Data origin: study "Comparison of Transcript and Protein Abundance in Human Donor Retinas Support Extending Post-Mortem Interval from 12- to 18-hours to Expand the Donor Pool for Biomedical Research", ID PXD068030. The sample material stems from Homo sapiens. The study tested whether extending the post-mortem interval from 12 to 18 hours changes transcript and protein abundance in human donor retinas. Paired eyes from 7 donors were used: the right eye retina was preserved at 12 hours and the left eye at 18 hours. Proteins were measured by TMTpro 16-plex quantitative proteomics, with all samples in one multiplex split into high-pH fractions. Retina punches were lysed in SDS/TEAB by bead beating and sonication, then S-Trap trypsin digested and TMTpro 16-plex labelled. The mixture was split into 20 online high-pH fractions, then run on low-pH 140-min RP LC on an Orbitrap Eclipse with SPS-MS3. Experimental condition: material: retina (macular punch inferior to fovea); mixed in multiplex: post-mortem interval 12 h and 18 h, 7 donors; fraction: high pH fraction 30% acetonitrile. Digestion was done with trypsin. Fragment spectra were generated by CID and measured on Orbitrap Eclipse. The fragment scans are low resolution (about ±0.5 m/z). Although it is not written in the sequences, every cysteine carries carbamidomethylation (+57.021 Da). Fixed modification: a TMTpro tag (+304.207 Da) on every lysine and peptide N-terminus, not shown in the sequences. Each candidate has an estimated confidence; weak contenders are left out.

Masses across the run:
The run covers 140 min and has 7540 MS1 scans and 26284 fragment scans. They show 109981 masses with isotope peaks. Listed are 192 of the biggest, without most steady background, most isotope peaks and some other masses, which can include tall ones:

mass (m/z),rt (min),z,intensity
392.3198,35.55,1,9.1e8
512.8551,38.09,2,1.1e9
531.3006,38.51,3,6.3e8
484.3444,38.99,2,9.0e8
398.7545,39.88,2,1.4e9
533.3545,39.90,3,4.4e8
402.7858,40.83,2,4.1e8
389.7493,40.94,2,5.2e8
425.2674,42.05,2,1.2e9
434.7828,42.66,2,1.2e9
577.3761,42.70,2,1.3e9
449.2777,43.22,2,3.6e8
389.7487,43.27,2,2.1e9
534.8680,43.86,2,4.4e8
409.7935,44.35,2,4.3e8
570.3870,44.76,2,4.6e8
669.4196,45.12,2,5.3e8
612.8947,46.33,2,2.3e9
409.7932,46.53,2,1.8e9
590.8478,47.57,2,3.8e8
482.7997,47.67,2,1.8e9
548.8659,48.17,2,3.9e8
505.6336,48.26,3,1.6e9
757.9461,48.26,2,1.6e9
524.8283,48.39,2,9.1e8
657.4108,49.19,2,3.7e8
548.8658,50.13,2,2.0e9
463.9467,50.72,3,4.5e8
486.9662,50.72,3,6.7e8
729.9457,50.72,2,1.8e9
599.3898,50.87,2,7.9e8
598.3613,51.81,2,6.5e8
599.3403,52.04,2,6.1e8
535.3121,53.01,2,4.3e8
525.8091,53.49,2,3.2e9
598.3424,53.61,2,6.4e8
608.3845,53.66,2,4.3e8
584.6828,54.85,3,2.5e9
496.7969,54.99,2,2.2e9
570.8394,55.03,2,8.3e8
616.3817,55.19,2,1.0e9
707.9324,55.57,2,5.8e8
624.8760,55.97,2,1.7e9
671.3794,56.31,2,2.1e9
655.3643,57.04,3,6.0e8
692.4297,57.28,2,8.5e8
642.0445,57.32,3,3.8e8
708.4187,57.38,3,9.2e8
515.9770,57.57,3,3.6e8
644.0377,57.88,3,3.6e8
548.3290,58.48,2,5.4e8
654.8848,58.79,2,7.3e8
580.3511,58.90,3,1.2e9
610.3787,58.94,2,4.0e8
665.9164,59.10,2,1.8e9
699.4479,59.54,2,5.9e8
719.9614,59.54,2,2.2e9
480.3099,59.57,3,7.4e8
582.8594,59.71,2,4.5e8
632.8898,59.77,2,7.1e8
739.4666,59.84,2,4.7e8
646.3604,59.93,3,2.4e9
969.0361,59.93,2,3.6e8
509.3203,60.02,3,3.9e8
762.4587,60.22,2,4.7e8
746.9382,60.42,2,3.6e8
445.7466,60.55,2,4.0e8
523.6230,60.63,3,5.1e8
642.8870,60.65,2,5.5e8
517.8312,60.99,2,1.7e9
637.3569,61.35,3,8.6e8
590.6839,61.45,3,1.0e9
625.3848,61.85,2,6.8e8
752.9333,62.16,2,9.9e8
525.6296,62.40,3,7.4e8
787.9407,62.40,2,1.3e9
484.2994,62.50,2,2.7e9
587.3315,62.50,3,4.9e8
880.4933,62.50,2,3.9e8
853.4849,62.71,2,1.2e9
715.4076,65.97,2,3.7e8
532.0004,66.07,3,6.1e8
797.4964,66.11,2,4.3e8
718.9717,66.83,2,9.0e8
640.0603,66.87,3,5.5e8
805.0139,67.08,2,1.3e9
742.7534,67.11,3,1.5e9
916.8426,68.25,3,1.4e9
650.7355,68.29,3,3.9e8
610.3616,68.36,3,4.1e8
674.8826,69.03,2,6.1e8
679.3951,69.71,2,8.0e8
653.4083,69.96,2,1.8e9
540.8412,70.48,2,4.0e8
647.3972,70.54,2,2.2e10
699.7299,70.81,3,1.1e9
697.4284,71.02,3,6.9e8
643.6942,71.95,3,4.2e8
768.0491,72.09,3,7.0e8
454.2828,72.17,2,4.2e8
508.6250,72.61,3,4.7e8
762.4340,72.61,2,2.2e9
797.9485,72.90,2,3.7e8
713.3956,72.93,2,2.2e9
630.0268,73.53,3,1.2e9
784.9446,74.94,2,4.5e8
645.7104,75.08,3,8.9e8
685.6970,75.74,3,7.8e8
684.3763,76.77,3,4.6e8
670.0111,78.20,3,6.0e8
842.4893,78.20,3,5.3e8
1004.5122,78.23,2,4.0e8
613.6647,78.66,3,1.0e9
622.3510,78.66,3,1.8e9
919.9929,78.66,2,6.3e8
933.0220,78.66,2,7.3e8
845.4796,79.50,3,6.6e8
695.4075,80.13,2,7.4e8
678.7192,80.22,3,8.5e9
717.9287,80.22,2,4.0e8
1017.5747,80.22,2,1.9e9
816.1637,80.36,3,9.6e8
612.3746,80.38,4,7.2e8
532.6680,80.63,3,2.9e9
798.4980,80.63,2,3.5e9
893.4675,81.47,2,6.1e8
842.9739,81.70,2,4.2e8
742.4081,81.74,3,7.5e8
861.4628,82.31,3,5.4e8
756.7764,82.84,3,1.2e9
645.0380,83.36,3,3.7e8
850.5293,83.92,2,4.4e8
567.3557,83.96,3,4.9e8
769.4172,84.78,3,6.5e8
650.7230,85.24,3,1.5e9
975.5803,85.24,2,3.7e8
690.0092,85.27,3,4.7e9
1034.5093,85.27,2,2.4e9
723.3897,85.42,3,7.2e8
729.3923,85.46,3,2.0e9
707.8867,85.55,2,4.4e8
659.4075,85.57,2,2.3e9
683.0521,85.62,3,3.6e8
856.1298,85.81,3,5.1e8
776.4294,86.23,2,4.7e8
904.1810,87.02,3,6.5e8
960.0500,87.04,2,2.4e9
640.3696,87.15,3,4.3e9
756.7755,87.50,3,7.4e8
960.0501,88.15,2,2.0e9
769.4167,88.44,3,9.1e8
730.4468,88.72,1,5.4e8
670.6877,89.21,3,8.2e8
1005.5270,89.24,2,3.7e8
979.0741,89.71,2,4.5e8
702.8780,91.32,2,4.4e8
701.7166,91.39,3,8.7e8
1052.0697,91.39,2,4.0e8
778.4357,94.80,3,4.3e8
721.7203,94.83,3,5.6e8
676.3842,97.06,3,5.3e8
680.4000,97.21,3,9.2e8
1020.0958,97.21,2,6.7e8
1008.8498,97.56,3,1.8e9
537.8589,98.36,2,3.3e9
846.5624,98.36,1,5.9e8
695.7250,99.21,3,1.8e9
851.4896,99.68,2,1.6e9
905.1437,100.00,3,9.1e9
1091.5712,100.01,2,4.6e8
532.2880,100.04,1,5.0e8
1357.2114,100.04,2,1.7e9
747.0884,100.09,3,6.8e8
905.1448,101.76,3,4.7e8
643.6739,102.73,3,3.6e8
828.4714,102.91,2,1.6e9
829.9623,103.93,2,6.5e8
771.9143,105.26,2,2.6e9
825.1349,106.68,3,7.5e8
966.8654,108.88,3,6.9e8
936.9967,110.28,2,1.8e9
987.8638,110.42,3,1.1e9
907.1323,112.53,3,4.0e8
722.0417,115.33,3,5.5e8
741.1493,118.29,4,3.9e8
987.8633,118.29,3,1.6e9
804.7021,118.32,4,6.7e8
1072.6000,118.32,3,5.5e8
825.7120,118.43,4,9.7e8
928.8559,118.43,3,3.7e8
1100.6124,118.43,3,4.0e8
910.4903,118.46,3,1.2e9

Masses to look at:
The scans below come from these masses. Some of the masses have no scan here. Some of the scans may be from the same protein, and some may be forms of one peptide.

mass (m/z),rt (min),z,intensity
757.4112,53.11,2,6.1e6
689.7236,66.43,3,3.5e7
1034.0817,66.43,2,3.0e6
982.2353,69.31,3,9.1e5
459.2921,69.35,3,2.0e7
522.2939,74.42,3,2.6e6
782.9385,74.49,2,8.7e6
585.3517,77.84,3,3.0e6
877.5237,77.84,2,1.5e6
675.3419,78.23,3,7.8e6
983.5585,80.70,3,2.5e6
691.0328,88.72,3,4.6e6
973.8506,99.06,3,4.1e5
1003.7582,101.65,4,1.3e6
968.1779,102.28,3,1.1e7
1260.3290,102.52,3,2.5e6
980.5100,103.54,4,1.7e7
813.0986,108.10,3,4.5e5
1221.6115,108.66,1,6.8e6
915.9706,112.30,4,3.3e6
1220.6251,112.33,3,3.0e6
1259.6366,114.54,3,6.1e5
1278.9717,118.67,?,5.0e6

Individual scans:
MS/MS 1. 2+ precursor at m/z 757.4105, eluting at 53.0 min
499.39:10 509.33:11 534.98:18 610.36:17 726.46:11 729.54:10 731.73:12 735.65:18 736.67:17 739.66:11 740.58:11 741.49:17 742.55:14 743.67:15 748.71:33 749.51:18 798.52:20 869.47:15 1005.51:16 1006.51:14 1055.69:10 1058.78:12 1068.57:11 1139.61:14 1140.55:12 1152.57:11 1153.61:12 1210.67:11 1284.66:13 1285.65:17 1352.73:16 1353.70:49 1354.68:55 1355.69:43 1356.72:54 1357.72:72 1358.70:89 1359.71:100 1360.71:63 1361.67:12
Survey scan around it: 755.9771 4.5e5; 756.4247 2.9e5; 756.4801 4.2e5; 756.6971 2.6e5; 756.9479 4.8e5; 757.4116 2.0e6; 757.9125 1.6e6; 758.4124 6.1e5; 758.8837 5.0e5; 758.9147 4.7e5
Rank 1: GFTMQQAASLR
How sure: good, 90%
Close rivals: none
Protein: Retinaldehyde-binding protein 1 (RLBP1, P12271)
Annotation: b2+ at 509.33 | b3+ at 610.36 | b4+ at 741.49 | p-H2O++ at 748.71 | b5+ at 869.47 | y9+ at 1005.51 | b7+ at 1068.57 | b8+ at 1139.61 | b8+ iso1 at 1140.55 | y10+ at 1152.57

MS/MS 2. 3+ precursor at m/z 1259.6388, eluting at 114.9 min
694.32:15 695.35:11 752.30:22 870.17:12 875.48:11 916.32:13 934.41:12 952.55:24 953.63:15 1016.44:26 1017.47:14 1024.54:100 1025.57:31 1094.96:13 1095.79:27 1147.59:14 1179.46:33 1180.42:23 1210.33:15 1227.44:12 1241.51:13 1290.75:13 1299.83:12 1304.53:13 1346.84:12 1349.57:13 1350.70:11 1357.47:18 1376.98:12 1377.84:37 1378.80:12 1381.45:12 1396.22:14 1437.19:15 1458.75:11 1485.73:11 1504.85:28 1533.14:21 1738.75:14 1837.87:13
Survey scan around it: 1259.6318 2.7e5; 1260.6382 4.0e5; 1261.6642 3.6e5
Rank 1: IATSAYIPLNNYLVFNDVDGLYTYTFEAER
How sure: tentative, 60%
Close rivals: other [tentative, 40%]
Protein: NEDD8-activating enzyme E1 catalytic subunit (UBA3, Q8TBC4), if the peptide is right
Annotation: y6+ at 752.30 | b13++ at 870.17 | y8+ at 1016.44 | y8+ iso1 at 1017.47 | b7+ at 1024.54 | b7+ iso1 at 1025.57 | y9+ at 1179.46 | y9+ iso1 at 1180.42 | b21-H2O++ at 1290.75 | b21++ at 1299.83 | y11+ at 1349.57 | y11+ iso1 at 1350.70 | y23++ at 1376.98 | b22++ at 1381.45 | b14+ at 1837.87

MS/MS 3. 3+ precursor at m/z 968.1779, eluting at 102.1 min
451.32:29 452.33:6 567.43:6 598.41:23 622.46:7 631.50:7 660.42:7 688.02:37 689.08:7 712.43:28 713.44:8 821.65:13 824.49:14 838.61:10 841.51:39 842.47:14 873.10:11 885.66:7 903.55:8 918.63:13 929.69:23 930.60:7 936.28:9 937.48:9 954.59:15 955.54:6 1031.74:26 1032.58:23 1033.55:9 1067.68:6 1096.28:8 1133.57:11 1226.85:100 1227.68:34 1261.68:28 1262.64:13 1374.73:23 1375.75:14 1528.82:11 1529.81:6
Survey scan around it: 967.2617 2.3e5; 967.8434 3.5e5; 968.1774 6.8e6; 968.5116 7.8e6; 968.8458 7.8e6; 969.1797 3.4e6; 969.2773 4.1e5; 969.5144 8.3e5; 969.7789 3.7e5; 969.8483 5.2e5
Rank 1: LLENEETQIN[Ammonia-loss]GFCIIENFK
How sure: fair, 65%
Close rivals: other [speculative, 35%]
Protein: Retinaldehyde-binding protein 1 (RLBP1, P12271), if the peptide is right
Annotation: y1+ at 451.32 | y1+ iso1 at 452.33 | b7++ at 567.43 | y2+ at 598.41 | b8++ at 631.50 | b3+ at 660.42 | b9++ at 688.02 | y3+ at 712.43 | y3+ iso1 at 713.44 | y11++ at 821.65 | y4-NH3+ at 824.49 | b12++ at 838.61 | y4+ at 841.51 | y4+ iso1 at 842.47 | b5+ at 903.55 | b13++ at 918.63 | y13++ at 936.28 | y5-NH3+ at 937.48 | y5+ at 954.59 | y5+ iso1 at 955.54 | b15++ at 1031.74 | y6+ at 1067.68 | b16++ at 1096.28 | b7+ at 1133.57 | b18++ at 1226.85 | y7+ at 1227.68 | b8+ at 1261.68 | b8+ iso1 at 1262.64 | y8+ or b9+ at 1374.73 | y10+ or b11+ at 1528.82

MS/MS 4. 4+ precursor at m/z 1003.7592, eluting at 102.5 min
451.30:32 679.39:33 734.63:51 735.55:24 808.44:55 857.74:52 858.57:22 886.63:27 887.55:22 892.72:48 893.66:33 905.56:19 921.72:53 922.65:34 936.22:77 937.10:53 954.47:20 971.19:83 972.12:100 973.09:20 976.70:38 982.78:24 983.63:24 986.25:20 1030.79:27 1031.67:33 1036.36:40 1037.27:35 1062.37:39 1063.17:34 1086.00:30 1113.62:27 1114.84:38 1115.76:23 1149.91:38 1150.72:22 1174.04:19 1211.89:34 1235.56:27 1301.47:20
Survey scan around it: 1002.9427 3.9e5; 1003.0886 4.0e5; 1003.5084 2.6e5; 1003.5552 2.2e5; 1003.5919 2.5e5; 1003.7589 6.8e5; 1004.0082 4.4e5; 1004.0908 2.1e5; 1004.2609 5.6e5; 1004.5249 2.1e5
Rank 1: unidentified

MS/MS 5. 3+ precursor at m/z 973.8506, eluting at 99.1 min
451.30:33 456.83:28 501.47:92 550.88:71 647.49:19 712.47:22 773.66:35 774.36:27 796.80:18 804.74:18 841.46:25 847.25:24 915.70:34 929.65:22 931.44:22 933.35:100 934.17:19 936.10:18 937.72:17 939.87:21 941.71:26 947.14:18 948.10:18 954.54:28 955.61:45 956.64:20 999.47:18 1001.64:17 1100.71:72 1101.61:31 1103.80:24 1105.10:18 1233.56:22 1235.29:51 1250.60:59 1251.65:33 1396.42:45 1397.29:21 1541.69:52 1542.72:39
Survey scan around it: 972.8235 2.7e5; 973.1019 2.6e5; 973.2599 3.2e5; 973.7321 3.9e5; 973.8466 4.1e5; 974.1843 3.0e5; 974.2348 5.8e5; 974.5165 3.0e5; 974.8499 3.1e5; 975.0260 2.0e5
Rank 1: LLENEETQINGFCIIENFK
How sure: good, 90%
Close rivals: none
Protein: Retinaldehyde-binding protein 1 (RLBP1, P12271)
Annotation: y1+ at 451.30 | y3+ at 712.47 | y10++ or b11++ at 773.66 | b4+ at 774.36 | y4+ at 841.46 | b12++ at 847.25 | y5+ at 954.54 | a8+ at 1233.56 | b18++ at 1235.29

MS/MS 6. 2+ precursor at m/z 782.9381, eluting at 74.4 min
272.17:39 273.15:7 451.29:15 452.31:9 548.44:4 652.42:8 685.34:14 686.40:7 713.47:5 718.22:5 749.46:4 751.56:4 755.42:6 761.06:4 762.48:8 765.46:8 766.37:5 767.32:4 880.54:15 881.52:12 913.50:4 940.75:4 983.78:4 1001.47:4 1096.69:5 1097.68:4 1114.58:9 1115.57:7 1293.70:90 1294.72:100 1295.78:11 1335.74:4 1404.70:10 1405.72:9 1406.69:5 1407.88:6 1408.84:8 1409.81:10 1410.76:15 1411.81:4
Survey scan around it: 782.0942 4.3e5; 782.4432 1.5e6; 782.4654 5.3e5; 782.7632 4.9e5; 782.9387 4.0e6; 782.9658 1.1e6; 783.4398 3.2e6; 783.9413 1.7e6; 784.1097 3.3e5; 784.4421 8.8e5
Rank 1: FLSLDLQGDPR
How sure: firm, 99%
Close rivals: none
Protein: Liver carboxylesterase 1 (CES1, P23141)
Annotation: y2+ at 272.17 | b1+ at 452.31 | b3+ at 652.42 | y6+ at 685.34 | y6+ iso1 at 686.40 | b4+ at 765.46 | b4+ iso1 at 766.37 | b5+ at 880.54 | y8+ at 913.50 | y10-NH3+ at 1096.69 | y10-NH3+ iso1 at 1097.68 | b9+ at 1293.70

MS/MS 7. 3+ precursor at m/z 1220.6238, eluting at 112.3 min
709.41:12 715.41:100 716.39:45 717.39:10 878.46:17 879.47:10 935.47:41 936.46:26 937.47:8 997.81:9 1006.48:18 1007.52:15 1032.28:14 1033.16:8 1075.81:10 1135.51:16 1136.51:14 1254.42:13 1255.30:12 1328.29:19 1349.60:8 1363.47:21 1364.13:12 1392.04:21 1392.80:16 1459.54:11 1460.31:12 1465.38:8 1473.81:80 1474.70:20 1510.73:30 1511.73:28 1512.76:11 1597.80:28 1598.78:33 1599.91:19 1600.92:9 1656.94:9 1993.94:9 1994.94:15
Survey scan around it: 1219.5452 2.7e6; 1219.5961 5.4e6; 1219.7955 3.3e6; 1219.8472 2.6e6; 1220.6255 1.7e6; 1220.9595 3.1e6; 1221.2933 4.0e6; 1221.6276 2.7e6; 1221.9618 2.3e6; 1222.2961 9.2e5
Rank 1: LQYPELFDSLSPEAVR[Deamidated]CTIEAGYPGVLSSR
How sure: speculative, 35%
Close rivals: other [fair, 65%]
Protein: Retinaldehyde-binding protein 1 (RLBP1, P12271), if the peptide is right
Annotation: b3+ at 709.41 | y7+ at 715.41 | y7+ iso1 at 716.39 | y8+ at 878.46 | y8+ iso1 at 879.47 | y9+ or b5+ at 935.47 | b15++ at 997.81 | y10+ at 1006.48 | y10+ iso1 at 1007.52 | y19++ at 1032.28 | y11+ at 1135.51 | y11+ iso1 at 1136.51 | y13+ at 1349.60 | y25++ or b21++ at 1363.47 | b22++ at 1392.04 | b10+ at 1510.73 | b10+ iso1 at 1511.73 | b11+ at 1597.80 | b11+ iso1 at 1598.78 | b15+ at 1993.94

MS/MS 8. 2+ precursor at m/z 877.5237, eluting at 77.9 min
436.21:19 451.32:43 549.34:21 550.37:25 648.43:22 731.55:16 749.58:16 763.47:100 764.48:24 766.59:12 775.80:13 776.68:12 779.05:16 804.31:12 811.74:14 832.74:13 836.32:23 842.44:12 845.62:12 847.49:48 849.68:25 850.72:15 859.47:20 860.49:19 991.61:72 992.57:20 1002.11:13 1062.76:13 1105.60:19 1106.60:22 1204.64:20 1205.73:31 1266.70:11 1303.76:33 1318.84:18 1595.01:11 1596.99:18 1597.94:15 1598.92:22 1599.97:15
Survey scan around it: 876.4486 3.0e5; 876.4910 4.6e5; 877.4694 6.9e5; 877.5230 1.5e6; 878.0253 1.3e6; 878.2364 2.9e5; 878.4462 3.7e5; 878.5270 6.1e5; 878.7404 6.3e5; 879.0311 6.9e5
Rank 1: MIVDLDNVVK
How sure: firm, 99%
Close rivals: none
Protein: MICOS complex subunit MIC60 (IMMT, Q16891)
Annotation: b1+ at 436.21 | y1+ at 451.32 | b2+ at 549.34 | y2+ at 550.37 | b3+ at 648.43 | y4+ or b4+ at 763.47 | y6+ at 991.61 | y6+ iso1 at 992.57 | b7+ at 1105.60 | y7+ at 1106.60 | b8+ at 1204.64 | y8+ at 1205.73 | b9+ at 1303.76 | y9+ at 1318.84

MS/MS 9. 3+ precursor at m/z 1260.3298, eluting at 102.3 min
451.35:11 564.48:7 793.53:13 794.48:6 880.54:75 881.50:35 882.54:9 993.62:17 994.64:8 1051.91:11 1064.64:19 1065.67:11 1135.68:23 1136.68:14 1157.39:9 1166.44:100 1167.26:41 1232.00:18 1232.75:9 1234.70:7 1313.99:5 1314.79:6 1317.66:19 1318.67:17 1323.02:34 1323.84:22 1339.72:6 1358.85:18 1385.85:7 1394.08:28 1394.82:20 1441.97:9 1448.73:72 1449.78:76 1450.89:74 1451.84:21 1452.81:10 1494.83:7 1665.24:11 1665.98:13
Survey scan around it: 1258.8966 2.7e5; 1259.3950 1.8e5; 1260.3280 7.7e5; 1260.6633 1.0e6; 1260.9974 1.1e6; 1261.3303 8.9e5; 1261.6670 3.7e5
Rank 1: R[Deamidated]SYSSSSGSLMPSLENLDLSQVAAISNDLK
How sure: speculative, 35%
Close rivals: other [fair, 65%]
Protein: Neurofilament light polypeptide (NEFL, P07196), if the peptide is right
Annotation: y1+ at 451.35 | y2+ at 564.48 | y4+ at 793.53 | y4+ iso1 at 794.48 | y5+ at 880.54 | y5+ iso1 at 881.50 | y6+ at 993.62 | y6+ iso1 at 994.64 | b17++ at 1051.91 | y7+ at 1064.64 | y7+ iso1 at 1065.67 | y8+ at 1135.68 | y8+ iso1 at 1136.68 | y19-H2O++ or b19-NH3++ at 1157.39 | y19++ at 1166.44 | y20++ at 1232.00 | y9+ at 1234.70 | b10+ at 1317.66 | b10+ iso1 at 1318.67 | b22++ at 1323.02 | b24++ at 1394.08 | y24-H2O++ at 1394.82 | b11+ at 1448.73 | y11+ at 1449.78 | y11+ iso1 at 1450.89 | b29++ at 1665.24

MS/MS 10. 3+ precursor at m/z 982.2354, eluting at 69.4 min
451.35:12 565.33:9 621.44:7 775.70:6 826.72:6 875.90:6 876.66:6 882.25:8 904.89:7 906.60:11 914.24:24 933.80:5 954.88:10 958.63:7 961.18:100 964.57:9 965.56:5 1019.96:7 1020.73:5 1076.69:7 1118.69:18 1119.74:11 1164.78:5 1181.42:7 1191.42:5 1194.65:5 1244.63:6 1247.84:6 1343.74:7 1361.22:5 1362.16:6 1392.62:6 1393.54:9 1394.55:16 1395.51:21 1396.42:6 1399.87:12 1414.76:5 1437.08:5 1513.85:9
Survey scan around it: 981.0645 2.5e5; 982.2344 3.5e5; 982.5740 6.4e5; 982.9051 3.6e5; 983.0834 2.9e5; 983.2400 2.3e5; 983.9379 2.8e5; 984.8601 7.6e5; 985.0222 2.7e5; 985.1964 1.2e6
Rank 1: AQISVEM[Oxidation]DVTKPDLSAALK
How sure: firm, 99%
Close rivals: none
Protein: Neurofilament light polypeptide (NEFL, P07196)
Annotation: y1+ at 451.35 | y10++ at 826.72 | y6+ at 906.60 | b11++ at 914.24 | y12++ at 933.80 | b13++ at 1019.96 | b14++ at 1076.69 | y8+ at 1118.69 | y8+ iso1 at 1119.74 | y16++ at 1164.78 | b17++ at 1191.42 | b8+ at 1194.65 | b18++ at 1247.84 | b10+ at 1394.55

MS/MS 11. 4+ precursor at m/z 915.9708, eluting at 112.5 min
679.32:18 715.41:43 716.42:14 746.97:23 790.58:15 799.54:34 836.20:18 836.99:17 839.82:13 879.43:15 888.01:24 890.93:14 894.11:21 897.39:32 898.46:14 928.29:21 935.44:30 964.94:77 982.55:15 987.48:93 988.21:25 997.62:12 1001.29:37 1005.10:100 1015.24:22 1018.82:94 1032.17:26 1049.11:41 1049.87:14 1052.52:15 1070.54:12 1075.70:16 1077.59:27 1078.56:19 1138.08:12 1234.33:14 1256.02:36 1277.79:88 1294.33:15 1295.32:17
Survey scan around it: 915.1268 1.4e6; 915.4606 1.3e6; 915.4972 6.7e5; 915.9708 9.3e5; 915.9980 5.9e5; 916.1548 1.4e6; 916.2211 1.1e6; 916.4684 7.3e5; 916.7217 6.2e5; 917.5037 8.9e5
Rank 1: LQ[Deamidated]YPELFDSLSPEAVRCTIEAGYPGVLSSR via the M+1 peak
How sure: speculative, 35%
Close rivals: LQYPELFDSLSPEAVRCTIEAGYPGVLSSR via the M+2 peak [speculative, 10%]; other [tentative, 55%]
Protein: Retinaldehyde-binding protein 1 (RLBP1, P12271), if the peptide is right
Annotation (first sequence): y7+ at 715.41 | y7+ iso1 at 716.42 | y9+ at 935.44

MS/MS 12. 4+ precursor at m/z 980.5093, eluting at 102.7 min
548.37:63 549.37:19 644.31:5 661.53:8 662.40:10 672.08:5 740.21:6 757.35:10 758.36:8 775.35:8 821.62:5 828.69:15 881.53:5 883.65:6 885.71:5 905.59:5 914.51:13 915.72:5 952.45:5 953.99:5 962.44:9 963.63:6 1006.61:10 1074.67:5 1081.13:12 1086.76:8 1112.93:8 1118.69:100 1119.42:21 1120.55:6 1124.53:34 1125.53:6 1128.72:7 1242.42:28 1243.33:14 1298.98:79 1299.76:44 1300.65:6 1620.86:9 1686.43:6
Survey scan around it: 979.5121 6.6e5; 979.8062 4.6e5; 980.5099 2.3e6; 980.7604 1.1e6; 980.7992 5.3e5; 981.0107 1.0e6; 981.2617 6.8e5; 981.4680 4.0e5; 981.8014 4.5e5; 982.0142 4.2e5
Rank 1: VFVHGDDLSGFYQEIDENILPSDFGGTLPK via the M+1 peak
How sure: good, 85%
Close rivals: other [speculative, 15%]
Protein: Retinaldehyde-binding protein 1 (RLBP1, P12271)
Annotation: y2+ at 548.37 | y2+ iso1 at 549.37 | y3-NH3+ at 644.31 | y3+ at 661.53 | b11++ at 740.21 | y12++ at 775.35 | b12++ at 821.62 | b13++ at 885.71 | y15++ at 953.99 | b15++ or y7-NH3+ at 1006.61 | b7+ at 1074.67 | b17-H2O++ at 1119.42 | b17++ at 1128.72 | b19++ at 1242.42 | b20++ at 1298.98

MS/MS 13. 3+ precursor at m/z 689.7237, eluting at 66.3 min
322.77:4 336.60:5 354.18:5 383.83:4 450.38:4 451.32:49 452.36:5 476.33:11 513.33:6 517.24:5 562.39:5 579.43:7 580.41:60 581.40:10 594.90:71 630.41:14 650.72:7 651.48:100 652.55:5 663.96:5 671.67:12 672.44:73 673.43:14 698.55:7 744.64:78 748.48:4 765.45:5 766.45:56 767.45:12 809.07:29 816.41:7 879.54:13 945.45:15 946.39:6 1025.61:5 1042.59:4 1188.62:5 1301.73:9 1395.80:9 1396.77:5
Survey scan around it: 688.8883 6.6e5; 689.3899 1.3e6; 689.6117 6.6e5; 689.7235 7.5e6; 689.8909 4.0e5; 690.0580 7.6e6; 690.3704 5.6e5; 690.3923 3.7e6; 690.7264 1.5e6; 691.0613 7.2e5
Rank 1: GNPVPQQYLWEK
How sure: firm, 99%
Close rivals: none
Protein: Cell adhesion molecule 3 (CADM3, Q8N126)
Annotation: y3++ at 383.83 | y1+ at 451.32 | y1+ iso1 at 452.36 | b2+ at 476.33 | b7++ at 513.33 | y2-H2O+ at 562.39 | y2+ at 580.41 | y2+ iso1 at 581.40 | b8++ at 594.90 | b9++ at 651.48 | b4+ at 672.44 | b4+ iso1 at 673.43 | y8++ at 698.55 | b10++ at 744.64 | y3+ at 766.45 | y3+ iso1 at 767.45 | b11++ at 809.07 | y4+ at 879.54 | y5+ at 1042.59 | b8+ at 1188.62 | b9+ at 1301.73 | y8+ at 1395.80 | y8+ iso1 at 1396.77

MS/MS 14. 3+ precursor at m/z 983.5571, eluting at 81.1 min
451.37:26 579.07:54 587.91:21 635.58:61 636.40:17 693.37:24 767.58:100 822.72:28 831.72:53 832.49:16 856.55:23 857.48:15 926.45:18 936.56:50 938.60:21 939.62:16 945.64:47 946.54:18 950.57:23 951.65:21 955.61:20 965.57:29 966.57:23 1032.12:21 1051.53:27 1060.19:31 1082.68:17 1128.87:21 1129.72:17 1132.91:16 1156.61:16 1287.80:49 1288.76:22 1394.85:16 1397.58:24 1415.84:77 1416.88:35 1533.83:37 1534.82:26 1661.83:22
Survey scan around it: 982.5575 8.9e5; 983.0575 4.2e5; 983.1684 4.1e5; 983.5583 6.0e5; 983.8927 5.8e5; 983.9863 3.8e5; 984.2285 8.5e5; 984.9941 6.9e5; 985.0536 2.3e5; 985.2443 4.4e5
Rank 1: LLVSDIQTIQPSLNSVNEGGQK
How sure: firm, 99%
Close rivals: none
Protein: Dystrophin (DMD, P11532)
Annotation: y1+ at 451.37 | b8++ at 587.91 | y3+ at 636.40 | y4+ at 693.37 | y12++ at 767.58 | y13++ at 831.72 | y6+ at 936.56 | y15++ at 938.60 | b6+ at 945.64 | b6+ iso1 at 946.54 | b18++ at 1128.87 | b9+ at 1287.80 | b9+ iso1 at 1288.76 | b10+ at 1415.84 | b10+ iso1 at 1416.88 | y12+ at 1533.83 | y12+ iso1 at 1534.82 | y13+ at 1661.83

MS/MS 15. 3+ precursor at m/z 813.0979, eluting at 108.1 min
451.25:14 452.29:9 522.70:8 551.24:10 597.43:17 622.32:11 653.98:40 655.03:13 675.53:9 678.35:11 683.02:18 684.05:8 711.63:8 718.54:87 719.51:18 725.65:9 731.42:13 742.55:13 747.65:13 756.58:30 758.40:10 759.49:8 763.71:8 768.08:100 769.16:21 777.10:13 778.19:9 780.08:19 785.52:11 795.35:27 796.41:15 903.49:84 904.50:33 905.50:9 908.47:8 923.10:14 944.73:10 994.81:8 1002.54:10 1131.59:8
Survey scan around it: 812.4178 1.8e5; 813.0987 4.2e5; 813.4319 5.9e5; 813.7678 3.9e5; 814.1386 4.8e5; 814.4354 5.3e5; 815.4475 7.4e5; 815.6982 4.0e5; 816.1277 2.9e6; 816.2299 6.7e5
Rank 1: LEMPSSLMLEVPALADFNR
How sure: good, 90%
Close rivals: none
Protein: Dystrophin (DMD, P11532)
Annotation: y4+ at 551.24 | y5+ at 622.32 | b9++ at 653.98 | b3+ at 678.35 | b10++ at 718.54 | b11++ at 768.08 | y8+ at 903.49 | y8+ iso1 at 904.50 | b14++ at 908.47 | y9+ at 1002.54 | y10+ at 1131.59

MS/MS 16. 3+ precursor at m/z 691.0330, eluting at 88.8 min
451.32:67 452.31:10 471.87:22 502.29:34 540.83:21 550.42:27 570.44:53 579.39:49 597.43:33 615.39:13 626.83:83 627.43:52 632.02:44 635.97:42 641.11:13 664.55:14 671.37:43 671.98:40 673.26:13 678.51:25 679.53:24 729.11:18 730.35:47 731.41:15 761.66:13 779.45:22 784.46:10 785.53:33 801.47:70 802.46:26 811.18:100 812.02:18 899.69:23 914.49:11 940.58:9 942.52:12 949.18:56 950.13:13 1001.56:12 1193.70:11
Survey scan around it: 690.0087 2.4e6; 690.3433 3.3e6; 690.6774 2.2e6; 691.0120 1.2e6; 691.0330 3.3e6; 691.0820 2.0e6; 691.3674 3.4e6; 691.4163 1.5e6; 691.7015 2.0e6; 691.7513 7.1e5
Rank 1: M[Oxidation]TELFQSLADLNNVR
How sure: fair, 70%
Close rivals: MTELYQSLADLNNVR [speculative, 20%]
Annotation (first sequence): b5++ at 471.87 | y4+ at 502.29 | b7-H2O++ at 570.44 | b7++ at 579.39 | y5-H2O+ at 597.43 | y5+ at 615.39 | b8-H2O++ at 626.83 | b8++ at 635.97 | b9++ at 671.37 | b10++ at 729.11 | y6+ at 730.35 | y6+ iso1 at 731.41 | b11++ at 785.53 | y7+ at 801.47 | y7+ iso1 at 802.46 | b13++ at 899.69 | y8+ at 914.49 | b5+ at 942.52 | b14++ at 949.18 | y9+ at 1001.56

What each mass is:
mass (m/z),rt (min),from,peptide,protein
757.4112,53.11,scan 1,GFTMQQAASLR,RLBP1
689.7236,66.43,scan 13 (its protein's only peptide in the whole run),GNPVPQQYLWEK,CADM3 (rests on one peptide)
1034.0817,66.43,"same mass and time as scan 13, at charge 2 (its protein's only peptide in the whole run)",GNPVPQQYLWEK,CADM3 (rests on one peptide)
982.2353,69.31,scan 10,AQISVEM[Oxidation]DVTKPDLSAALK,NEFL
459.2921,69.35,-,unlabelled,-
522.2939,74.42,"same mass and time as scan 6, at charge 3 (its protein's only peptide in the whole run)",FLSLDLQGDPR,CES1 (rests on one peptide)
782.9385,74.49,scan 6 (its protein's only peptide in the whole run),FLSLDLQGDPR,CES1 (rests on one peptide)
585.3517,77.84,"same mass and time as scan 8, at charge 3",MIVDLDNVVK,IMMT
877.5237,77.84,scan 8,MIVDLDNVVK,IMMT
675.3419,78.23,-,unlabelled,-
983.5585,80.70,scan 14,LLVSDIQTIQPSLNSVNEGGQK,DMD
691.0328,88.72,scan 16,M[Oxidation]TELFQSLADLNNVR (uncertain),-
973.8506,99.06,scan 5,LLENEETQINGFCIIENFK,RLBP1
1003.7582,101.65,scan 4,unlabelled,-
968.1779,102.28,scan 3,LLENEETQIN[Ammonia-loss]GFCIIENFK (uncertain),"RLBP1, if the peptide is right"
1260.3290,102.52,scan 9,R[Deamidated]SYSSSSGSLMPSLENLDLSQVAAISNDLK (only a guess),"NEFL, if the peptide is right"
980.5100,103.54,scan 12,VFVHGDDLSGFYQEIDENILPSDFGGTLPK via the M+1 peak,RLBP1
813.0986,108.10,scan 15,LEMPSSLMLEVPALADFNR,DMD
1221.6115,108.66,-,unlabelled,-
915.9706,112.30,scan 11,LQ[Deamidated]YPELFDSLSPEAVRCTIEAGYPGVLSSR via the M+1 peak (only a guess),"RLBP1, if the peptide is right"
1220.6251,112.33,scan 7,LQYPELFDSLSPEAVR[Deamidated]CTIEAGYPGVLSSR (only a guess),"RLBP1, if the peptide is right"
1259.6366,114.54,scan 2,IATSAYIPLNNYLVFNDVDGLYTYTFEAER (uncertain),"UBA3, if the peptide is right"
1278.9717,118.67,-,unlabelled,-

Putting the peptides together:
- Scans 1, 5 and 12: 3 peptides of Retinaldehyde-binding protein 1 (RLBP1, P12271). These scans cover residues 187-216 and 266-295 of its 317 residues. Scans 3, 7 and 11 may belong here too.
- Scans 14 and 15: 2 peptides of Dystrophin (DMD, P11532). These scans cover residues 1093-1114 and 2459-2477 of its 3685 residues.